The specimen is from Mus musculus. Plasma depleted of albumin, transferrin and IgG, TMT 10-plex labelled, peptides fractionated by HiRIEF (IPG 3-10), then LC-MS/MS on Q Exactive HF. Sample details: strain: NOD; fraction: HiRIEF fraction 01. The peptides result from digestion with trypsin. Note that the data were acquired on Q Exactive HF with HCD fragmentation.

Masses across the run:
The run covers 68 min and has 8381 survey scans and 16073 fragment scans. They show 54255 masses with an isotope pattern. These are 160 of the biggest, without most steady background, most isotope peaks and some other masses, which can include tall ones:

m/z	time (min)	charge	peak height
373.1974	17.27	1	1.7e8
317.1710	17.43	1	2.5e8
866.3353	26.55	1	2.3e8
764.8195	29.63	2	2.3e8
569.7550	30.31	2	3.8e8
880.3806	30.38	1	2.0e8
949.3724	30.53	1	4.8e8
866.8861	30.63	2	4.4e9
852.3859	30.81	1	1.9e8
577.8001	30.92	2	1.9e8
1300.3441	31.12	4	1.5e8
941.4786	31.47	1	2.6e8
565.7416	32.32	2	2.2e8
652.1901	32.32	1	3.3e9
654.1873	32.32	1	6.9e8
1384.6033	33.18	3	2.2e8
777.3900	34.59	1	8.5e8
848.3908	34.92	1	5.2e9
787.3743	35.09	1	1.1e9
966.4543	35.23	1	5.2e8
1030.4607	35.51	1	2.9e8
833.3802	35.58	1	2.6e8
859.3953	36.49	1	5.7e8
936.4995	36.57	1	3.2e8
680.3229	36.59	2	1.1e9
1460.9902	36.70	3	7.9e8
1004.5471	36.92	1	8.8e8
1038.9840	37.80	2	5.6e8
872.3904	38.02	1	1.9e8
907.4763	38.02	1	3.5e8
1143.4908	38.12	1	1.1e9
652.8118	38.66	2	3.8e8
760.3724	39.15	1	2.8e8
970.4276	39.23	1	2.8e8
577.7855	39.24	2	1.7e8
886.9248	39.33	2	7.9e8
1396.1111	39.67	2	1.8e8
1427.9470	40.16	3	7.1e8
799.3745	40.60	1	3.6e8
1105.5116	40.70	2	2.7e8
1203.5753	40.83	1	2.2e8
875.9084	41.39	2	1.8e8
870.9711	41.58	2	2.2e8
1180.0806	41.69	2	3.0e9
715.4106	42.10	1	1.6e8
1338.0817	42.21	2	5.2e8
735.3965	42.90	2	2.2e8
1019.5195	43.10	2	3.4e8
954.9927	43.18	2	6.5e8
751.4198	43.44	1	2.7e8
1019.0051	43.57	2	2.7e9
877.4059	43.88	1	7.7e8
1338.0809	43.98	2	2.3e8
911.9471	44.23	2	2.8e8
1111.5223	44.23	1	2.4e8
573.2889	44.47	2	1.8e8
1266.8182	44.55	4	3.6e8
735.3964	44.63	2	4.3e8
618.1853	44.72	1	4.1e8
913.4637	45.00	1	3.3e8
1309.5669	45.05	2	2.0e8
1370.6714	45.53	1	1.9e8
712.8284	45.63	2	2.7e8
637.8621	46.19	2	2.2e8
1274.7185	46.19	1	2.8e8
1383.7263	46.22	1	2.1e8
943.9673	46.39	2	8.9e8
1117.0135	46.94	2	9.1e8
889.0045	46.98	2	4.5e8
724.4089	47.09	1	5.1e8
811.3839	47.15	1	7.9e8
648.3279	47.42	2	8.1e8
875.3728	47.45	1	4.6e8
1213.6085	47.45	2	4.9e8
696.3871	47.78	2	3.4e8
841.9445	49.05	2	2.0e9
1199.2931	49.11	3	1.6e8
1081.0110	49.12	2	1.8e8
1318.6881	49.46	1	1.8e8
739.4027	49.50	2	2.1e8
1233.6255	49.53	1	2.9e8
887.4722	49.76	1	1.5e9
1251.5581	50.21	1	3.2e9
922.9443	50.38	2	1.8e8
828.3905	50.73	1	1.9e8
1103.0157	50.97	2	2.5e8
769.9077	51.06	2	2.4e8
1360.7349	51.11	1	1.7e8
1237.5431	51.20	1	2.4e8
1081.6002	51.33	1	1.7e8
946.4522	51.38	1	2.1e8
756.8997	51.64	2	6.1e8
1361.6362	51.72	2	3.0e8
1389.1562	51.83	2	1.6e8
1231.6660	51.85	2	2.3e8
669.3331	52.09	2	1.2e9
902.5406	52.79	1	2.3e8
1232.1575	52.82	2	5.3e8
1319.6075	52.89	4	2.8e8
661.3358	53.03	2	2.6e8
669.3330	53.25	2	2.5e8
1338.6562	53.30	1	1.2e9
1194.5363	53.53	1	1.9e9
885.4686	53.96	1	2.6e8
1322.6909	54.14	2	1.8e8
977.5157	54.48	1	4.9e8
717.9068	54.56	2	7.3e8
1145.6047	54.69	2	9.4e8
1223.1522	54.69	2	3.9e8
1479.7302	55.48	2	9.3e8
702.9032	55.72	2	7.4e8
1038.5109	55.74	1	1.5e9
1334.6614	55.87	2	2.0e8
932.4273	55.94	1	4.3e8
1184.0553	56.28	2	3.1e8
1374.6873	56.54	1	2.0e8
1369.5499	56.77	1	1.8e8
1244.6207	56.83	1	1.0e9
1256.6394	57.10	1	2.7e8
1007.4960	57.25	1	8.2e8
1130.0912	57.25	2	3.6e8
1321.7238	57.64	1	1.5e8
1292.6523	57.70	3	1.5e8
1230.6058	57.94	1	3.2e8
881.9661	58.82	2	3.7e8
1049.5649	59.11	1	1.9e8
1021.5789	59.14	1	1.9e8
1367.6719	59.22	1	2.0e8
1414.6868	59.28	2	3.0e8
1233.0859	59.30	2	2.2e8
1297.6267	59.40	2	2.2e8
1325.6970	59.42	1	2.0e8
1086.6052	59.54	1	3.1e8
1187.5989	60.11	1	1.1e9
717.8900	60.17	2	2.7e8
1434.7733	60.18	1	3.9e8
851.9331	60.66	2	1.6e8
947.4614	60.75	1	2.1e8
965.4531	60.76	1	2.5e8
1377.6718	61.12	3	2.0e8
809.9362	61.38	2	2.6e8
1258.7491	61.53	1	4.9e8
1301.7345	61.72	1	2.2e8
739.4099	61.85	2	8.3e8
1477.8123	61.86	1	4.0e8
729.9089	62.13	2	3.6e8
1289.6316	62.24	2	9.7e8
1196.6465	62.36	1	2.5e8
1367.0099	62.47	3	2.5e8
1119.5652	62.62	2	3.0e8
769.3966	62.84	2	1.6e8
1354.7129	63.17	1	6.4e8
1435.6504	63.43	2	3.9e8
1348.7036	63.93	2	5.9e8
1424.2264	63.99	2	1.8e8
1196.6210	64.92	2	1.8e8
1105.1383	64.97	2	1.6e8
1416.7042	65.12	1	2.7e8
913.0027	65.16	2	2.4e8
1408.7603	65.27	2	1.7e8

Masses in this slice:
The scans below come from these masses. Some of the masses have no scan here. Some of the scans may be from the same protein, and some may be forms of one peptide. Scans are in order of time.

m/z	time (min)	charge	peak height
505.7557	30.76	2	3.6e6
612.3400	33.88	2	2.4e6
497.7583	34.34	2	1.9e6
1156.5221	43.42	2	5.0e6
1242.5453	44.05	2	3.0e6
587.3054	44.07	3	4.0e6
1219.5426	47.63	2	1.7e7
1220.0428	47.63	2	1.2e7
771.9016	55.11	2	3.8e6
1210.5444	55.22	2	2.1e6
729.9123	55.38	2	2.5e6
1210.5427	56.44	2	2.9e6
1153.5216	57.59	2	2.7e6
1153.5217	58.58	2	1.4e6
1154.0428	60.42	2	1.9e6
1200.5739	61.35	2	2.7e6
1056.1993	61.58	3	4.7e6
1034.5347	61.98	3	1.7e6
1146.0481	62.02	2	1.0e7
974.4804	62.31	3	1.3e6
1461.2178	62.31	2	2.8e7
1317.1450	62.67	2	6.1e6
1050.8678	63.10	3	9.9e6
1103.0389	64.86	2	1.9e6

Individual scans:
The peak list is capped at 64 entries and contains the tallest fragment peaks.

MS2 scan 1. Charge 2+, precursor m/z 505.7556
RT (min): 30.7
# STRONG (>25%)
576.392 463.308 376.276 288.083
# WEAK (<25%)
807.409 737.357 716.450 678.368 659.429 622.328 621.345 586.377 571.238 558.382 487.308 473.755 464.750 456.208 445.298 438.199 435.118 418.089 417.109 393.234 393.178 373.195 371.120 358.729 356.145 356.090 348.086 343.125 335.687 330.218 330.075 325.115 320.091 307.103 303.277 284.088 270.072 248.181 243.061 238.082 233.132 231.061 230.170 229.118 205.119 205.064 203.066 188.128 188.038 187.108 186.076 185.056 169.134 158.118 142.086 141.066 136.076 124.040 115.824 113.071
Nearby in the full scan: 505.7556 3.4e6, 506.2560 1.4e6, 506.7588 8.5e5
Rank 1: DDGM(+15.99)LSK(+229.16)
Match confidence: 98%
Could also be: none
Source protein: Complement C3 (C3, P01027)
Identified fragments: a2 203.07; internal GM(+15.99) 205.06; cleaved tag 230.17; b2 231.06; b3-H2O 270.07; b3 288.08; internal DGM(+15.99) 320.09; b4-CH4SO 371.12; y1 376.28; b4-H2O 417.11; b4 435.12; y2-H2O 445.30; y2 463.31; parent-CH4SO++ 473.76; y3-H2O 558.38; b6-CH4SO 571.24; y3 576.39; y4-CH4SO 659.43; y5-CH4SO 716.45

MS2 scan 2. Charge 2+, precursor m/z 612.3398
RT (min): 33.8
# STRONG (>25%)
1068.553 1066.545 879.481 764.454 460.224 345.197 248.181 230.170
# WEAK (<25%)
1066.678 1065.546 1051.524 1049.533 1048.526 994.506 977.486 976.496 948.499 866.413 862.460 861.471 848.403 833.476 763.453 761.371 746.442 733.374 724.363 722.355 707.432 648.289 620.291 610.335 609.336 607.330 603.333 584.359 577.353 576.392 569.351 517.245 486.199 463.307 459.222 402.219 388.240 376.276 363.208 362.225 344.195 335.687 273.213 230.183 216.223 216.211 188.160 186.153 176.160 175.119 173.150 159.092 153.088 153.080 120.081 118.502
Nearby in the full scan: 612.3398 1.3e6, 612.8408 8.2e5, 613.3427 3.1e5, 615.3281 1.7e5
Compared with scan 1, this peptide measures about 213.17 Da heavier. Shared peaks include that scan's y1, y2 and y3. Moved by the same mass: that scan's b4 to 648.29.
Rank 1: (+229.16)-DDGMLSK(+229.16)
Match confidence: 98%
Could also be: none
Source protein: Complement C3 (C3, P01027)
Identified fragments: cleaved tag 230.17; b1 345.20; y1 376.28; b2 460.22; y2 463.31; b3 517.25; y3 576.39; parent-H2O++ 603.33; a4 620.29; b4 648.29; y4 707.43; a5 733.37; y5-H2O 746.44; b5 761.37; y5 764.45; b6 848.40; y6-H2O 861.47; y6-NH3 862.46; y6 879.48

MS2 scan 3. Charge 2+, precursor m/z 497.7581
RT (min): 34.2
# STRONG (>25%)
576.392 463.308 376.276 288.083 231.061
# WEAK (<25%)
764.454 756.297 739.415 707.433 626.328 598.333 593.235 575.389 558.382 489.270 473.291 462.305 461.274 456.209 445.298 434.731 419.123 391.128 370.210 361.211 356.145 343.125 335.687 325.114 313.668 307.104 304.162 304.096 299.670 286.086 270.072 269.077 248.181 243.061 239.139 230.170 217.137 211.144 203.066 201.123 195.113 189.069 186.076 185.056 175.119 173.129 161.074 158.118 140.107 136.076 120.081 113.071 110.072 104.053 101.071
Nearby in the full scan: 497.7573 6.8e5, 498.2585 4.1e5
Compared with scan 2, this peptide measures about 229.16 Da lighter. The peaks in common include that scan's y1, y2, y3, y4 and y5. Shifted by that mass: that scan's b2 to 231.06, b3 to 288.08, b4 to 419.12.
Rank 1: DDGMLSK(+229.16)
Match confidence: 98%
Could also be: none
Source protein: Complement C3 (C3, P01027)
Identified fragments: imm M 104.05; internal GM-CO 161.07; internal LS-CO 173.13; internal GM 189.07; internal LS 201.12; a2 203.07; cleaved tag 230.17; b2 231.06; b3-H2O 270.07; b3 288.08; internal DGM 304.10; y1 376.28; a4 391.13; b4 419.12; y2-H2O 445.30; y2 463.31; y3-H2O 558.38; y3 576.39; y4 707.43; y5 764.45

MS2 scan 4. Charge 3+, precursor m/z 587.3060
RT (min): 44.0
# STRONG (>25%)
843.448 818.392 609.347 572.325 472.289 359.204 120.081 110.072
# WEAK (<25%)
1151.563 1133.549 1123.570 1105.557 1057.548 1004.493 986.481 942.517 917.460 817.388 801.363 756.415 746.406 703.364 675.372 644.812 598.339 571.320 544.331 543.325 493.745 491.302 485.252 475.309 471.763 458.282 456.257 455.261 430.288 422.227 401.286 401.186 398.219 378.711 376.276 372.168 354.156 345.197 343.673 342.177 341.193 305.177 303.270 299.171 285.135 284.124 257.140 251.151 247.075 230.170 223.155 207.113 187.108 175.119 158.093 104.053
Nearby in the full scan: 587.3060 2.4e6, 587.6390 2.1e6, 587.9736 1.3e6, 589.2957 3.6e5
Rank 1: (+229.16)-DLNMDVSFHLPSR
Match confidence: 99%
Could also be: none
Source protein: Complement C3 (C3, P01027)
Identified fragments: imm M 104.05; imm H 110.07; imm F 120.08; y1-NH3 158.09; y1 175.12; internal VS 187.11; internal HL-CO 223.16; cleaved tag 230.17; internal MD 247.08; internal HL 251.15; internal FH-CO 257.14; internal FH 285.14; y5++ 305.18; y3-H2O 341.19; y3-NH3 342.18; b1 345.20; internal SFH-H2O 354.16; y3 359.20; internal SFH 372.17; y6++ 378.71; internal FHL 398.22; y7++ 422.23; a2 430.29; y4-NH3 455.26; b2 458.28; y8++ 471.76; y4 472.29; internal SFHL 485.25; a3 544.33; b3 572.33; y5 609.35; b9++ 644.81; a4 675.37; b4 703.36; y6 756.42; b5-NH3 801.36; b5 818.39; y7 843.45; b6 917.46; y8 942.52; b7-H2O 986.48; b7 1004.49; y9 1057.55; a8 1123.57; b8-H2O 1133.55; b8 1151.56

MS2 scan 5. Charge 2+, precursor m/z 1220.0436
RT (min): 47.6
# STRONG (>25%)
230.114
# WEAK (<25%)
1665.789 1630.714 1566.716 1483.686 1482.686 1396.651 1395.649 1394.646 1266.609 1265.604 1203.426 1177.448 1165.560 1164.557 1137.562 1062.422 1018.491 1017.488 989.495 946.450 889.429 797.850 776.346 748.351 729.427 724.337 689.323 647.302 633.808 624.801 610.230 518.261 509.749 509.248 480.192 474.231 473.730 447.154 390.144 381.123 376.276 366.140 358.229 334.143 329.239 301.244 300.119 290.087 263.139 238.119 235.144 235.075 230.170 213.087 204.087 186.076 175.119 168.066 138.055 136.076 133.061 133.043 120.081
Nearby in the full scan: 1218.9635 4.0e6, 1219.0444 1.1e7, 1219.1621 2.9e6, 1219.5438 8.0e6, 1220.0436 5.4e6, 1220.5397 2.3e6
Rank 1: (+229.16)-QC(+57.02)EELGAFTESM(+15.99)VVYGC(+57.02)PN with an M+3 precursor
Match confidence: 99%
Could also be: none
Source protein: Complement C3 (C3, P01027)
Identified fragments: imm F 120.08; imm C(cam) 133.04; y1 133.06; imm Y 136.08; y2-NH3 213.09; y2 230.11; cleaved tag 230.17; internal SM(+15.99) 235.08; internal VY-CO 235.14; internal VY 263.14; internal SM(+15.99)V 334.14; b1 358.23; internal YGC(+57.02) 381.12; y3 390.14; internal VYGC(+57.02) 480.19; b2 518.26; y5 610.23; b3 647.30; a4 748.35; b4 776.35; b5 889.43; b6 946.45; a7 989.50; b7 1017.49; b7 isotope 1018.49; b8 1164.56; b8 isotope 1165.56; b9 1265.60; b9 isotope 1266.61; b10 1394.65; b10 isotope 1395.65; b10 2nd isotope 1396.65

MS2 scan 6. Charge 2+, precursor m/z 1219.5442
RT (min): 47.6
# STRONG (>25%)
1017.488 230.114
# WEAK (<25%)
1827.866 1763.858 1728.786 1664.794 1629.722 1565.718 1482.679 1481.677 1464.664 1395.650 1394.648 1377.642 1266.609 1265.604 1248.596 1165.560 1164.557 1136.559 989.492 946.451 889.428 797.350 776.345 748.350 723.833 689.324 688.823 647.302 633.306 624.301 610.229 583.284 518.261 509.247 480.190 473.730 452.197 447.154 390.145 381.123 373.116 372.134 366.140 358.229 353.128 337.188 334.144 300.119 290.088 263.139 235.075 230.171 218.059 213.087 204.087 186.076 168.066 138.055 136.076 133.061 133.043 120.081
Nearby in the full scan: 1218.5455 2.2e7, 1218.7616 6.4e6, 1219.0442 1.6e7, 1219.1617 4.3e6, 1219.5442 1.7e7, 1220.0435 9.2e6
Rank 1: (+229.16)-QC(+57.02)EELGAFTESM(+15.99)VVYGC(+57.02)PN with an M+2 precursor
Match confidence: 99%
Could also be: none
Source protein: Complement C3 (C3, P01027)
Identified fragments: imm F 120.08; imm C(cam) 133.04; y1 133.06; imm Y 136.08; y2-NH3 213.09; internal GC(+57.02) 218.06; y2 230.11; cleaved tag 230.17; internal SM(+15.99) 235.08; internal VY 263.14; internal SM(+15.99)V 334.14; b1 358.23; y3-H2O 372.13; y3-NH3 373.12; internal YGC(+57.02) 381.12; y3 390.15; internal VYGC(+57.02) 480.19; internal M(+15.99)VVY 509.25; b2 518.26; y5 610.23; b3 647.30; a4 748.35; b4 776.35; b5 889.43; b6 946.45; a7 989.49; b7 1017.49; a8 1136.56; b8 1164.56; b8 isotope 1165.56; b9 1265.60; b9 isotope 1266.61; b10 1394.65; b10 isotope 1395.65; b11-NH3 1464.66; b11 1481.68; b11 isotope 1482.68

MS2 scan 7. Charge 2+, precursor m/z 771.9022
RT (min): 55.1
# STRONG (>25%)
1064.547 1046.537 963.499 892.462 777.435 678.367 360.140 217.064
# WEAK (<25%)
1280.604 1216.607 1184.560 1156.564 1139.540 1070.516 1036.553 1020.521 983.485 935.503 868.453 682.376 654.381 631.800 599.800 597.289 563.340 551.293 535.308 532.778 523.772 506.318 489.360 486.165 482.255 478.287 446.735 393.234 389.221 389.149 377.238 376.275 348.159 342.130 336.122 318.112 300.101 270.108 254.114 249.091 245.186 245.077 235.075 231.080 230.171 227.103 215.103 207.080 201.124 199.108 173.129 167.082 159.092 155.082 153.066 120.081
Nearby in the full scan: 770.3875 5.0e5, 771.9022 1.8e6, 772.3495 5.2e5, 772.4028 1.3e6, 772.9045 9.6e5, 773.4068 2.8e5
Rank 1: (+229.16)-YLGDVDATM(+15.99)SIL
Match confidence: 99%
Could also be: none
Source protein: Complement C3 (C3, P01027)
Identified fragments: internal SI-CO 173.13; internal SI 201.12; internal M(+15.99)S-CO 207.08; internal DV 215.10; internal M(+15.99)S-H2O 217.06; cleaved tag 230.17; internal TM(+15.99)-H2O 231.08; internal M(+15.99)S 235.08; y2 245.19; internal TM(+15.99) 249.09; internal TM(+15.99)S-H2O 318.11; internal TM(+15.99)S 336.12; internal M(+15.99)SI 348.16; b1 393.23; b2 506.32; b3 563.34; b4 678.37; b5 777.44; b6 892.46; a7 935.50; b7 963.50; a8 1036.55; b8-H2O 1046.54; b8 1064.55; b10-H2O 1280.60

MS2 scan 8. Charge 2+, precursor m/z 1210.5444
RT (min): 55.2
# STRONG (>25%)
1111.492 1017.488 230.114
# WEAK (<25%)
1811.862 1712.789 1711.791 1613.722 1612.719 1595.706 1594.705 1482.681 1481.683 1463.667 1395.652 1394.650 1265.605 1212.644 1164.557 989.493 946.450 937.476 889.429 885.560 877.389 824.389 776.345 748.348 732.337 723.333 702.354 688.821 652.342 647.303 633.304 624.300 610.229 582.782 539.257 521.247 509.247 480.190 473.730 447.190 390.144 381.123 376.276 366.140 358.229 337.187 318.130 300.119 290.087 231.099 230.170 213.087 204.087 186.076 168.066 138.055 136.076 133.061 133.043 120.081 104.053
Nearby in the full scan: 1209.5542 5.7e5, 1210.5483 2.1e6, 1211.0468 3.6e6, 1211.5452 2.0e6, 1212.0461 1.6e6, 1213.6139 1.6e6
Rank 1: (+229.16)-QC(+57.02)EELGAFTESMVVYGC(+57.02)PN
Match confidence: 99%
Could also be: none
Source protein: Complement C3 (C3, P01027)
Identified fragments: imm M 104.05; imm F 120.08; imm C(cam) 133.04; y1 133.06; imm Y 136.08; y2-NH3 213.09; y2 230.11; cleaved tag 230.17; internal TE 231.10; internal TES-H2O 300.12; internal TES 318.13; b1 358.23; internal YGC(+57.02) 381.12; y3 390.14; internal ESMV 447.19; internal VYGC(+57.02) 480.19; y5 610.23; b3 647.30; a4 748.35; b4 776.35; b5 889.43; b6 946.45; a7 989.49; b7 1017.49; b8 1164.56; b9 1265.61; b10 1394.65; b10 isotope 1395.65; b11-H2O 1463.67; b11 1481.68; b11 isotope 1482.68; b12-H2O 1594.71; b12-NH3 1595.71; b12 1612.72; b12 isotope 1613.72; b13 1711.79; b13 isotope 1712.79

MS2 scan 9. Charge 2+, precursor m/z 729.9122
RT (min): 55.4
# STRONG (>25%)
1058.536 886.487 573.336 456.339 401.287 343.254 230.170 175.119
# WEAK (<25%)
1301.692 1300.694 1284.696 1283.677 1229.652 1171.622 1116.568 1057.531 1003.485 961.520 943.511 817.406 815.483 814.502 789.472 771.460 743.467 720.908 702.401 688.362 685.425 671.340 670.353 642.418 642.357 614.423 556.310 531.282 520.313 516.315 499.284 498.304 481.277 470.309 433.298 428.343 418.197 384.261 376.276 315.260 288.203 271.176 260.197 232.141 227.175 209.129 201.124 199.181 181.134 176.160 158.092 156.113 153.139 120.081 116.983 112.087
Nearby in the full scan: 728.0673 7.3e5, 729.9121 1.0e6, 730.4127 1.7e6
Rank 1: (+229.16)-LLWEN(+0.98)GN(+0.98)LLR
Match confidence: 99%
Could also be: none
Source protein: Complement C3 (C3, P01027)
Identified fragments: imm R-NH3 112.09; y1-NH3 158.09; y1 175.12; internal LL-CO 199.18; internal LL 227.18; cleaved tag 230.17; y2-NH3 271.18; y2 288.20; a1 315.26; b1 343.25; y3-NH3 384.26; y3 401.29; a2 428.34; b2 456.34; y4-H2O 498.30; y4-NH3 499.28; y4 516.32; y5-NH3 556.31; y5 573.34; a3 614.42; b3 642.42; y6-NH3 671.34; y6 688.36; parent-H2O++ 720.91; a4 743.47; b4 771.46; y7 817.41; b5 886.49; b6 943.51; y8 1003.49; b7 1058.54; y9 1116.57; b8 1171.62; b9 1284.70

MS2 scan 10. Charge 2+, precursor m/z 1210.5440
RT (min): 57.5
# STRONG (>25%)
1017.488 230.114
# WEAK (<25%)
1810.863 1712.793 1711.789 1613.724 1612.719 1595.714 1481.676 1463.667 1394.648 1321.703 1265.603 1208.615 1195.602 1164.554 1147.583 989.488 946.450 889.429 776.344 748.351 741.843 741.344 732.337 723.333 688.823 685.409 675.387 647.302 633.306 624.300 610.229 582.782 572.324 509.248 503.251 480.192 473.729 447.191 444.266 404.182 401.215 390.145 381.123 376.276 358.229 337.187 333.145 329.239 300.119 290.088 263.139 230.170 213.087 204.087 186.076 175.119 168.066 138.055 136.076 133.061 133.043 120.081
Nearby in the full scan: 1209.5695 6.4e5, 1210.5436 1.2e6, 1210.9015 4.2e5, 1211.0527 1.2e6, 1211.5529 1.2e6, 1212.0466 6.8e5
The same precursor as scan 8, but 2 min later. The peaks in common include scan 8's b10, b11, b12, b13, y1, y2, y3 and y5.
Rank 1: (+229.16)-QC(+57.02)EELGAFTESMVVYGC(+57.02)PN
Match confidence: 99%
Could also be: none
Source protein: Complement C3 (C3, P01027)
Identified fragments: imm F 120.08; imm C(cam) 133.04; y1 133.06; imm Y 136.08; y2-NH3 213.09; y2 230.11; cleaved tag 230.17; internal VY 263.14; b1 358.23; internal YGC(+57.02) 381.12; y3 390.15; internal ESMV 447.19; internal VYGC(+57.02) 480.19; y5 610.23; b3 647.30; a4 748.35; b4 776.34; b5 889.43; b6 946.45; a7 989.49; b7 1017.49; b8 1164.55; b9 1265.60; b10 1394.65; b11-H2O 1463.67; b11 1481.68; b12 1612.72; b12 isotope 1613.72; b13 1711.79; b13 isotope 1712.79; b14 1810.86

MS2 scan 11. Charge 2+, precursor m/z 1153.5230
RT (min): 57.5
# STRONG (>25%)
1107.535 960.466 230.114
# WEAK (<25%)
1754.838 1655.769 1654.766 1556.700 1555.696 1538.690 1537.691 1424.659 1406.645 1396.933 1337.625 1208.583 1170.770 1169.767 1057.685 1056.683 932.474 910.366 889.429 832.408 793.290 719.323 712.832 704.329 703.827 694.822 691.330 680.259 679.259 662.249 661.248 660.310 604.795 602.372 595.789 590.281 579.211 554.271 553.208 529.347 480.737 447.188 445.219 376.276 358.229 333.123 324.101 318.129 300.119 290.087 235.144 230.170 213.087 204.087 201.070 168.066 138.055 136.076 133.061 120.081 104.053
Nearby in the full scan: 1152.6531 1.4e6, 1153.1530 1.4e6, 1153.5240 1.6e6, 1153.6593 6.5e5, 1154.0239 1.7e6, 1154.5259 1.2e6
Against scan 10, the neutral mass is about 114.04 Da lighter. Recurring here: that scan's b1, y1 and y2. Shifted by that mass: that scan's b6 to 832.41 (b5 here).
Rank 1: (+229.16)-QCEELGAFTESMVVYGCPN
Match confidence: 99%
Could also be: none
Source protein: Complement C3 (C3, P01027)
Identified fragments: imm M 104.05; imm F 120.08; y1 133.06; imm Y 136.08; internal CP 201.07; y2-NH3 213.09; y2 230.11; cleaved tag 230.17; internal TES-H2O 300.12; internal TES 318.13; internal YGC 324.10; y3 333.12; b1 358.23; internal ESMV 447.19; y5 553.21; b3 590.28; a4 691.33; b4 719.32; b5 832.41; b6 889.43; a7 932.47; b7 960.47; b8 1107.54; b9 1208.58; b10 1337.63; b11-H2O 1406.65; b11 1424.66; b12-H2O 1537.69; b12-H2O isotope 1538.69; b12 1555.70; b12 isotope 1556.70; b13 1654.77; b13 isotope 1655.77

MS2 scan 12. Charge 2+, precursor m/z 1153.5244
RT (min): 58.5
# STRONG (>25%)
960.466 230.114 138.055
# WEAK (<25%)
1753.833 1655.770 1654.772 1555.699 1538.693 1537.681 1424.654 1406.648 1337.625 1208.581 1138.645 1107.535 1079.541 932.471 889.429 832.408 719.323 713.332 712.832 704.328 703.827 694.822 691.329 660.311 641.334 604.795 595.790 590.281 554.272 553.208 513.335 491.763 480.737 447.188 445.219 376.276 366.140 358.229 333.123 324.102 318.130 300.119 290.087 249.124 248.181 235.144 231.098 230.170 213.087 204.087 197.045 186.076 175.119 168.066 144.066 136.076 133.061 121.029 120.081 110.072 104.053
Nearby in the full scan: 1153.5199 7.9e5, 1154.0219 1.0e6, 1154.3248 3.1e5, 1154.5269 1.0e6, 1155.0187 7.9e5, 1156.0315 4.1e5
Same precursor as scan 11. Recurring here: scan 11's b10, b11, b12, b13, y1, y2, y3 and y5.
Rank 1: (+229.16)-QCEELGAFTESMVVYGCPN
Match confidence: 99%
Could also be: none
Source protein: Complement C3 (C3, P01027)
Identified fragments: imm M 104.05; imm F 120.08; y1 133.06; imm Y 136.08; y2-NH3 213.09; y2 230.11; cleaved tag 230.17; internal TE 231.10; internal FT 249.12; internal TES-H2O 300.12; internal TES 318.13; internal YGC 324.10; y3 333.12; b1 358.23; internal ESMV 447.19; y5 553.21; b3 590.28; a4 691.33; b4 719.32; b5 832.41; b6 889.43; a7 932.47; b7 960.47; a8 1079.54; b8 1107.54; b9 1208.58; b10 1337.63; b11-H2O 1406.65; b11 1424.65; b12-H2O 1537.68; b12-H2O isotope 1538.69; b12 1555.70; b13 1654.77; b13 isotope 1655.77; b14 1753.83

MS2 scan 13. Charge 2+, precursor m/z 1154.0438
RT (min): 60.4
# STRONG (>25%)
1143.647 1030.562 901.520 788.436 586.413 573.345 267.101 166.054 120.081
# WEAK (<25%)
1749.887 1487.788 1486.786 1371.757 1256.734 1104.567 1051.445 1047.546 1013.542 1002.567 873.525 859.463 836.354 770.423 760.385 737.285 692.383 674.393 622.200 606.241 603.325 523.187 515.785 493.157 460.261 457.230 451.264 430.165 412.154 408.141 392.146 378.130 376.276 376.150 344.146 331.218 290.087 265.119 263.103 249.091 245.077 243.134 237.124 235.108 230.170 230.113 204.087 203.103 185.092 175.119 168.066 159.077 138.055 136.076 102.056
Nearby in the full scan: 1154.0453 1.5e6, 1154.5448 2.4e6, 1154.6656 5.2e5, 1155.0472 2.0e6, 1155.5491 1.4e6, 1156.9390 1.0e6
Rank 1: (+229.16)-TELTNIELLDDFDEYTM(+15.99)
Match confidence: 99%
Could also be: none
Source protein: Complement C3 (C3, P01027)
Identified fragments: imm E 102.06; imm F 120.08; imm Y 136.08; y1 166.05; y2-CH4SO 203.10; cleaved tag 230.17; internal DF-CO 235.11; internal YT-CO 237.12; internal EL 243.13; internal DE 245.08; y2-H2O 249.09; internal DF 263.10; internal YT 265.12; y2 267.10; b1 331.22; internal LDD 344.15; internal DDF 378.13; internal FDE 392.15; internal DEY 408.14; y3-H2O 412.15; y3 430.17; internal LLDD 457.23; b2 460.26; internal DDFD 493.16; b3 573.35; b4 674.39; b5-H2O 770.42; b5 788.44; a6 873.53; b6 901.52; a7 1002.57; b7-NH3 1013.54; b7 1030.56; b8 1143.65; b9 1256.73; b10 1371.76; b11 1486.79; b11 isotope 1487.79

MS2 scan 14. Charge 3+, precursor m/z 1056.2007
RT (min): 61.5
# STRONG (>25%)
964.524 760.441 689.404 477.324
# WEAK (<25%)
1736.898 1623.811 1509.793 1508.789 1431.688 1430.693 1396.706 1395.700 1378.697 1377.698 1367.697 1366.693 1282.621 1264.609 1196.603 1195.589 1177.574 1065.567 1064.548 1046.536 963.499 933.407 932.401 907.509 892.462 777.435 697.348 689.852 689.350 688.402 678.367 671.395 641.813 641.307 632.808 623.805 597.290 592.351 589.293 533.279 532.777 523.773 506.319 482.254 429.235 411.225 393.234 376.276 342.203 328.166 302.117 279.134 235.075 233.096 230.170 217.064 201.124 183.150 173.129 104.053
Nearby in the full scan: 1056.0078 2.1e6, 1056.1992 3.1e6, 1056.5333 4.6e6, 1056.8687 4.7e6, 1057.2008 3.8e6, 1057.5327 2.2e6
Against scan 7, the neutral mass is about 1623.79 Da heavier. Shared peaks include scan 7's b1, b2, b4, b5, b6, b7 and b8.
Rank 1: (+229.16)-YLGDVDATMSILDISM(+15.99)MTGFAPDTK(+229.16)
Match confidence: 85%
Could also be: (+229.16)-YLGDVDATMSILDISMM(+15.99)TGFAPDTK(+229.16), probability 10%
Source protein: Complement C3 (C3, P01027)
Identified fragments (first sequence): imm M 104.05; internal SI-CO 173.13; internal SI 201.12; internal SM(+15.99)-H2O 217.06; cleaved tag 230.17; internal TM 233.10; internal SM(+15.99) 235.08; internal ILD 342.20; y1 376.28; b1 393.23; internal SILD 429.24; y2 477.32; b2 506.32; y3 592.35; y4-H2O 671.40; b4 678.37; y4 689.40; y5 760.44; b5 777.44; b6 892.46; y6 907.51; b7 963.50; y7 964.52; b8-H2O 1046.54; b8 1064.55; b9-H2O 1177.57; b9 1195.59; b9 isotope 1196.60; b10-H2O 1264.61; b10 1282.62; y11-CH4SO 1366.69; y11-CH4SO isotope 1367.70; b11-H2O 1377.70; b11-H2O isotope 1378.70; b11 1395.70; b11 isotope 1396.71; y11 1430.69; y11 isotope 1431.69; b12 1508.79; b12 isotope 1509.79; b13 1623.81; b14 1736.90

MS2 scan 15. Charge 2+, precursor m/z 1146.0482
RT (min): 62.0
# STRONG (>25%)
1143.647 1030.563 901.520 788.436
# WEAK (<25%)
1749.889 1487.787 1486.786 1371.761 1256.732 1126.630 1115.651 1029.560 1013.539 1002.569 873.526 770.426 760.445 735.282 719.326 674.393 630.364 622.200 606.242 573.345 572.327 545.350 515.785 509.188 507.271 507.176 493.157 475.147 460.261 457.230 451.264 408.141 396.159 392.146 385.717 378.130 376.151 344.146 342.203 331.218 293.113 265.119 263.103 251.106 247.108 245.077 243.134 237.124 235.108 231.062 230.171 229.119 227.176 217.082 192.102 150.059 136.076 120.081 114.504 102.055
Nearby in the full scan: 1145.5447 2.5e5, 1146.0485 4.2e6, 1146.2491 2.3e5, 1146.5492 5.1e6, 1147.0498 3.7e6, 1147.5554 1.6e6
Against scan 13, the neutral mass is about 15.99 Da lighter. Recurring here: that scan's b4, b5, b6, b7, b8, b9, b10 and b11. Shifted by that mass: that scan's y1 to 150.06, y2 to 251.11.
Rank 1: (+229.16)-TELTNIELLDDFDEYTM
Match confidence: 99%
Could also be: none
Source protein: Complement C3 (C3, P01027)
Identified fragments: imm E 102.06; imm F 120.08; imm Y 136.08; y1 150.06; internal DE-CO 217.08; internal LL 227.18; internal LD 229.12; cleaved tag 230.17; internal DD 231.06; internal DF-CO 235.11; internal YT-CO 237.12; internal EL 243.13; internal DE 245.08; internal YT-H2O 247.11; y2 251.11; internal DF 263.10; internal YT 265.12; internal EY 293.11; b1 331.22; internal LLD 342.20; internal LDD 344.15; internal DDF 378.13; internal FDE 392.15; y3-H2O 396.16; internal DEY 408.14; internal LLDD 457.23; b2 460.26; internal DDFD 493.16; internal DFDE 507.18; internal DEYT 509.19; a3 545.35; b3 573.35; b4 674.39; a5 760.45; b5-H2O 770.43; b5 788.44; a6 873.53; b6 901.52; a7 1002.57; b7-NH3 1013.54; b7 1030.56; a8 1115.65; b8-NH3 1126.63; b8 1143.65; b9 1256.73; b10 1371.76; b11 1486.79; b11 isotope 1487.79

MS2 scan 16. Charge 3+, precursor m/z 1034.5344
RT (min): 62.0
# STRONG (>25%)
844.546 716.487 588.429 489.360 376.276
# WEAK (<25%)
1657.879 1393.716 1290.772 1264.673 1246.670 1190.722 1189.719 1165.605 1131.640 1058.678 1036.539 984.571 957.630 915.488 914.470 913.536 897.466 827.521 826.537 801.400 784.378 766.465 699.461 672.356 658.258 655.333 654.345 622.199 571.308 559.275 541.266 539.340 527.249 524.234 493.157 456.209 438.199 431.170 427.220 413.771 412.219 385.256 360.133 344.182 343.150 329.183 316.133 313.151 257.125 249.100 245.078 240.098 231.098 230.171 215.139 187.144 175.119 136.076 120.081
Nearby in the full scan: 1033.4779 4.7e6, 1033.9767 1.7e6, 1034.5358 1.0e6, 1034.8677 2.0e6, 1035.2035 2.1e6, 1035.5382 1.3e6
Rank 1: TELTNIELLDDFDEYTMTIQQVIK(+229.16)
Match confidence: 99%
Could also be: none
Source protein: Complement C3 (C3, P01027)
Identified fragments: imm F 120.08; imm Y 136.08; internal LT-CO 187.14; internal LT 215.14; cleaved tag 230.17; b2 231.10; internal DE 245.08; internal QQ 257.13; internal LTN 329.18; b3 344.18; y1 376.28; b4-H2O 427.22; y2 489.36; internal DDFD 493.16; b5-H2O 541.27; b5 559.28; y3 588.43; b6-H2O 654.35; b6-NH3 655.33; b6 672.36; y4-NH3 699.46; y4 716.49; b7-NH3 784.38; b7 801.40; y5-NH3 827.52; y5 844.55; y6 957.63; y7 1058.68; y8 1189.72; y8 isotope 1190.72; y9 1290.77

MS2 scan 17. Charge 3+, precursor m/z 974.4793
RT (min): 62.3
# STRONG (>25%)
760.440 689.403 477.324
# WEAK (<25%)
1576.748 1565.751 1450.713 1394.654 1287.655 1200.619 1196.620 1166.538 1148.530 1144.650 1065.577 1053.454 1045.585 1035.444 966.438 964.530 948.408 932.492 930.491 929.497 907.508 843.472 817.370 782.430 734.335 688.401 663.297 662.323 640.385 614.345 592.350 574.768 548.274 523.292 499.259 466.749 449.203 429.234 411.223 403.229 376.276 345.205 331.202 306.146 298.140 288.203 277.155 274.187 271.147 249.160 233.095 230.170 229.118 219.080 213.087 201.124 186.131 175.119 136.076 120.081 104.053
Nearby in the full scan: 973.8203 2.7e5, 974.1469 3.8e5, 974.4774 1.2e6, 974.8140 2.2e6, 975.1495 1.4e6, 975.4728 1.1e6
Relative to scan 14, this peptide measures about 245.16 Da lighter. Shared peaks include scan 14's y1, y2, y3, y4, y5, y6 and y7.
Rank 1: YLGDVDATMSILDISMMTGFAPDTK(+229.16)
Match confidence: 99%
Could also be: none
Source protein: Complement C3 (C3, P01027)
Identified fragments: imm M 104.05; imm F 120.08; imm Y 136.08; internal SI 201.12; internal PD 213.09; internal MS 219.08; internal LD 229.12; cleaved tag 230.17; internal TM 233.10; a2 249.16; b2 277.16; internal TGF 306.15; y4++ 345.21; y1 376.28; internal SILD 429.23; b4 449.20; y2 477.32; b5 548.27; y3 592.35; b6 663.30; y4 689.40; b7 734.34; y5 760.44; b8-H2O 817.37; y6 907.51; b9-H2O 948.41; y7 964.53; b10-H2O 1035.44; b10 1053.45; y8 1065.58; b11-H2O 1148.53; b11 1166.54; y9 1196.62; b13 1394.65; b15-H2O 1576.75

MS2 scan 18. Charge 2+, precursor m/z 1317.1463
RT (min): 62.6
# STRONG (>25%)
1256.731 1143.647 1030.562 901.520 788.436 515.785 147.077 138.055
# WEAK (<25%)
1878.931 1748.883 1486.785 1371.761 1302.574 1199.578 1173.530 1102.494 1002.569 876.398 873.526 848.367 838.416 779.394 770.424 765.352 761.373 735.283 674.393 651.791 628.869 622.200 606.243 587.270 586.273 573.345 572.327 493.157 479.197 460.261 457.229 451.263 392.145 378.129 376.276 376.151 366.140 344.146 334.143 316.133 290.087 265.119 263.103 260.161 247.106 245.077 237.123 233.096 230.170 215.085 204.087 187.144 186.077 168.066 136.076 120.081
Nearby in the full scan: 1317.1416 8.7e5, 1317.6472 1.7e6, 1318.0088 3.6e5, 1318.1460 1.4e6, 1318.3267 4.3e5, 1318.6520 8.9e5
Relative to scan 15, the neutral mass is about 342.20 Da heavier. Recurring here: scan 15's b4, b5, b6, b7, b8, b9, b10 and b11.
Rank 1: (+229.16)-TELTNIELLDDFDEYTMTIQ
Match confidence: 99%
Could also be: none
Source protein: Complement C3 (C3, P01027)
Identified fragments: imm F 120.08; imm Y 136.08; y1 147.08; internal TM-H2O 215.09; cleaved tag 230.17; internal TM 233.10; internal YT-CO 237.12; internal DE 245.08; internal YT-H2O 247.11; y2 260.16; internal DF 263.10; internal YT 265.12; internal TMT-H2O 316.13; internal TMT 334.14; internal LDD 344.15; internal DDF 378.13; internal FDE 392.15; internal LLDD 457.23; b2 460.26; internal DDFD 493.16; b3 573.35; b4 674.39; b5-H2O 770.42; b5 788.44; a6 873.53; b6 901.52; a7 1002.57; b7 1030.56; b8 1143.65; b9 1256.73; b10 1371.76; b11 1486.79; b13 1748.88

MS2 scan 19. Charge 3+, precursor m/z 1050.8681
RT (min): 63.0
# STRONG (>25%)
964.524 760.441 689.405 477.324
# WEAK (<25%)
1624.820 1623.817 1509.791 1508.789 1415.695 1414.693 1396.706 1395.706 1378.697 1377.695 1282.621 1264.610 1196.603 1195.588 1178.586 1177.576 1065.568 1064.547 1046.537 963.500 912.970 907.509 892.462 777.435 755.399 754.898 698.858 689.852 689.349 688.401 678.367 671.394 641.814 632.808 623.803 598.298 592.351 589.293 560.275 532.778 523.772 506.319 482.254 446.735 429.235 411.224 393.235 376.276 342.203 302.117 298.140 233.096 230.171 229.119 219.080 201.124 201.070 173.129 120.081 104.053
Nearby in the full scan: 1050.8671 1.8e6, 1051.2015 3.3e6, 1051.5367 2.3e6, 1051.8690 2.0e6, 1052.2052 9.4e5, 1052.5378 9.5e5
Relative to scan 17, this peptide measures about 229.17 Da heavier. Shared peaks include that scan's y1, y2, y3, y4, y5, y6 and y7. Shifted by that mass: that scan's b2 to 506.32, b4 to 678.37, b5 to 777.44, b6 to 892.46, b7 to 963.50.
Rank 1: (+229.16)-YLGDVDATMSILDISMMTGFAPDTK(+229.16)
Match confidence: 99%
Could also be: none
Source protein: Complement C3 (C3, P01027)
Identified fragments: imm M 104.05; imm F 120.08; internal SI-CO 173.13; internal MS-H2O 201.07; internal SI 201.12; internal MS 219.08; internal LD 229.12; cleaved tag 230.17; internal TM 233.10; internal ILD 342.20; y1 376.28; b1 393.24; internal SILD 429.24; y2 477.32; b2 506.32; y3 592.35; y4-H2O 671.39; b4 678.37; y4 689.41; y5 760.44; b5 777.44; b6 892.46; y6 907.51; b7 963.50; y7 964.52; b8-H2O 1046.54; b8 1064.55; b9-H2O 1177.58; b9-H2O isotope 1178.59; b9 1195.59; b10-H2O 1264.61; b10 1282.62; b11-H2O 1377.70; b11-H2O isotope 1378.70; b11 1395.71; b11 isotope 1396.71; y11 1414.69; y11 isotope 1415.70; b12 1508.79; b12 isotope 1509.79; b13 1623.82; b13 isotope 1624.82

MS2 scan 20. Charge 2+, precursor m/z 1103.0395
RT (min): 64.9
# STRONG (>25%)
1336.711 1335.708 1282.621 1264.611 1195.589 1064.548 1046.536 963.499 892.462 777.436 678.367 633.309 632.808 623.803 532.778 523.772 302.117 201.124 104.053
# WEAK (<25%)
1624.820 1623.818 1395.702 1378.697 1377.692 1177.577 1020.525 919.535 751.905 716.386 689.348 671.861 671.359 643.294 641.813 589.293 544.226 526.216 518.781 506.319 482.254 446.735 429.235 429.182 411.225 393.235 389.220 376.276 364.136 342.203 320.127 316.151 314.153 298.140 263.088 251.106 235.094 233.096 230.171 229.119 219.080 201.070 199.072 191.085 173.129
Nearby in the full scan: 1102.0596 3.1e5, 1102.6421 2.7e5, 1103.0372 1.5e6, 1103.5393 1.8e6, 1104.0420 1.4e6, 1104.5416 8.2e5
Compared with scan 19, the neutral mass is about 945.52 Da lighter. Recurring here: that scan's b5, b6, b7, b8, b9, b10, b11 and b13.
Rank 1: (+229.16)-YLGDVDATMSILDISMMT
Match confidence: 99%
Could also be: none
Source protein: Complement C3 (C3, P01027)
Identified fragments: imm M 104.05; internal SI-CO 173.13; internal MS-CO 191.09; internal MS-H2O 201.07; internal SI 201.12; internal MS 219.08; internal LD 229.12; cleaved tag 230.17; y2-H2O 233.10; internal MM-CO 235.09; y2 251.11; internal MM 263.09; internal DIS-H2O 298.14; internal TMS-H2O 302.12; internal DIS 316.15; internal TMS 320.13; internal ILD 342.20; y3-H2O 364.14; b1 393.24; internal SILD 429.24; b2 506.32; b4 678.37; b5 777.44; b6 892.46; b7 963.50; b8-H2O 1046.54; b8 1064.55; b9-H2O 1177.58; b9 1195.59; b10-H2O 1264.61; b10 1282.62; b11-H2O 1377.69; b11-H2O isotope 1378.70; b11 1395.70; b13 1623.82; b13 isotope 1624.82

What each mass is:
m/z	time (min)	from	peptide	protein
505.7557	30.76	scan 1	DDGM(+15.99)LSK(+229.16)	C3
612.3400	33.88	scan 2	(+229.16)-DDGMLSK(+229.16)	C3
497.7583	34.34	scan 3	DDGMLSK(+229.16)	C3
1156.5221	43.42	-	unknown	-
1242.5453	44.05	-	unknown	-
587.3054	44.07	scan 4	(+229.16)-DLNMDVSFHLPSR	C3
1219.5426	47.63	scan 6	(+229.16)-QC(+57.02)EELGAFTESM(+15.99)VVYGC(+57.02)PN with an M+2 precursor	C3
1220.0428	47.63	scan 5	(+229.16)-QC(+57.02)EELGAFTESM(+15.99)VVYGC(+57.02)PN with an M+3 precursor	C3
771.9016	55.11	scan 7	(+229.16)-YLGDVDATM(+15.99)SIL	C3
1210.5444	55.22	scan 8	(+229.16)-QC(+57.02)EELGAFTESMVVYGC(+57.02)PN	C3
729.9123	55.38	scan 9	(+229.16)-LLWEN(+0.98)GN(+0.98)LLR	C3
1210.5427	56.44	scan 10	(+229.16)-QC(+57.02)EELGAFTESMVVYGC(+57.02)PN	C3
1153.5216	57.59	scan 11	(+229.16)-QCEELGAFTESMVVYGCPN	C3
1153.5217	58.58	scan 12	(+229.16)-QCEELGAFTESMVVYGCPN	C3
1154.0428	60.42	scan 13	(+229.16)-TELTNIELLDDFDEYTM(+15.99)	C3
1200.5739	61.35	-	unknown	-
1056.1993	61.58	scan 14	(+229.16)-YLGDVDATMSILDISM(+15.99)MTGFAPDTK(+229.16) (site uncertain)	C3
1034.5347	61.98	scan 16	TELTNIELLDDFDEYTMTIQQVIK(+229.16)	C3
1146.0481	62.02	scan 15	(+229.16)-TELTNIELLDDFDEYTM	C3
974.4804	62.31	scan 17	YLGDVDATMSILDISMMTGFAPDTK(+229.16)	C3
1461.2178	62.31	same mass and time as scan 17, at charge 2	YLGDVDATMSILDISMMTGFAPDTK(+229.16)	C3
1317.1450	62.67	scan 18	(+229.16)-TELTNIELLDDFDEYTMTIQ	C3
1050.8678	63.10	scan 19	(+229.16)-YLGDVDATMSILDISMMTGFAPDTK(+229.16)	C3
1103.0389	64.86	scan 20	(+229.16)-YLGDVDATMSILDISMMT	C3

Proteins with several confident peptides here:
- Scans 1, 2, 3, 4, 5, 6, 7, 8, 9, 10, 11, 12, 13, 14, 15, 16, 17, 18, 19 and 20: 10 peptides of Complement C3 (C3, P01027). These scans cover residues 1291-1303, 1311-1320, 1392-1416, 1498-1504, 1547-1570 and 1645-1663 of its 1663 residues.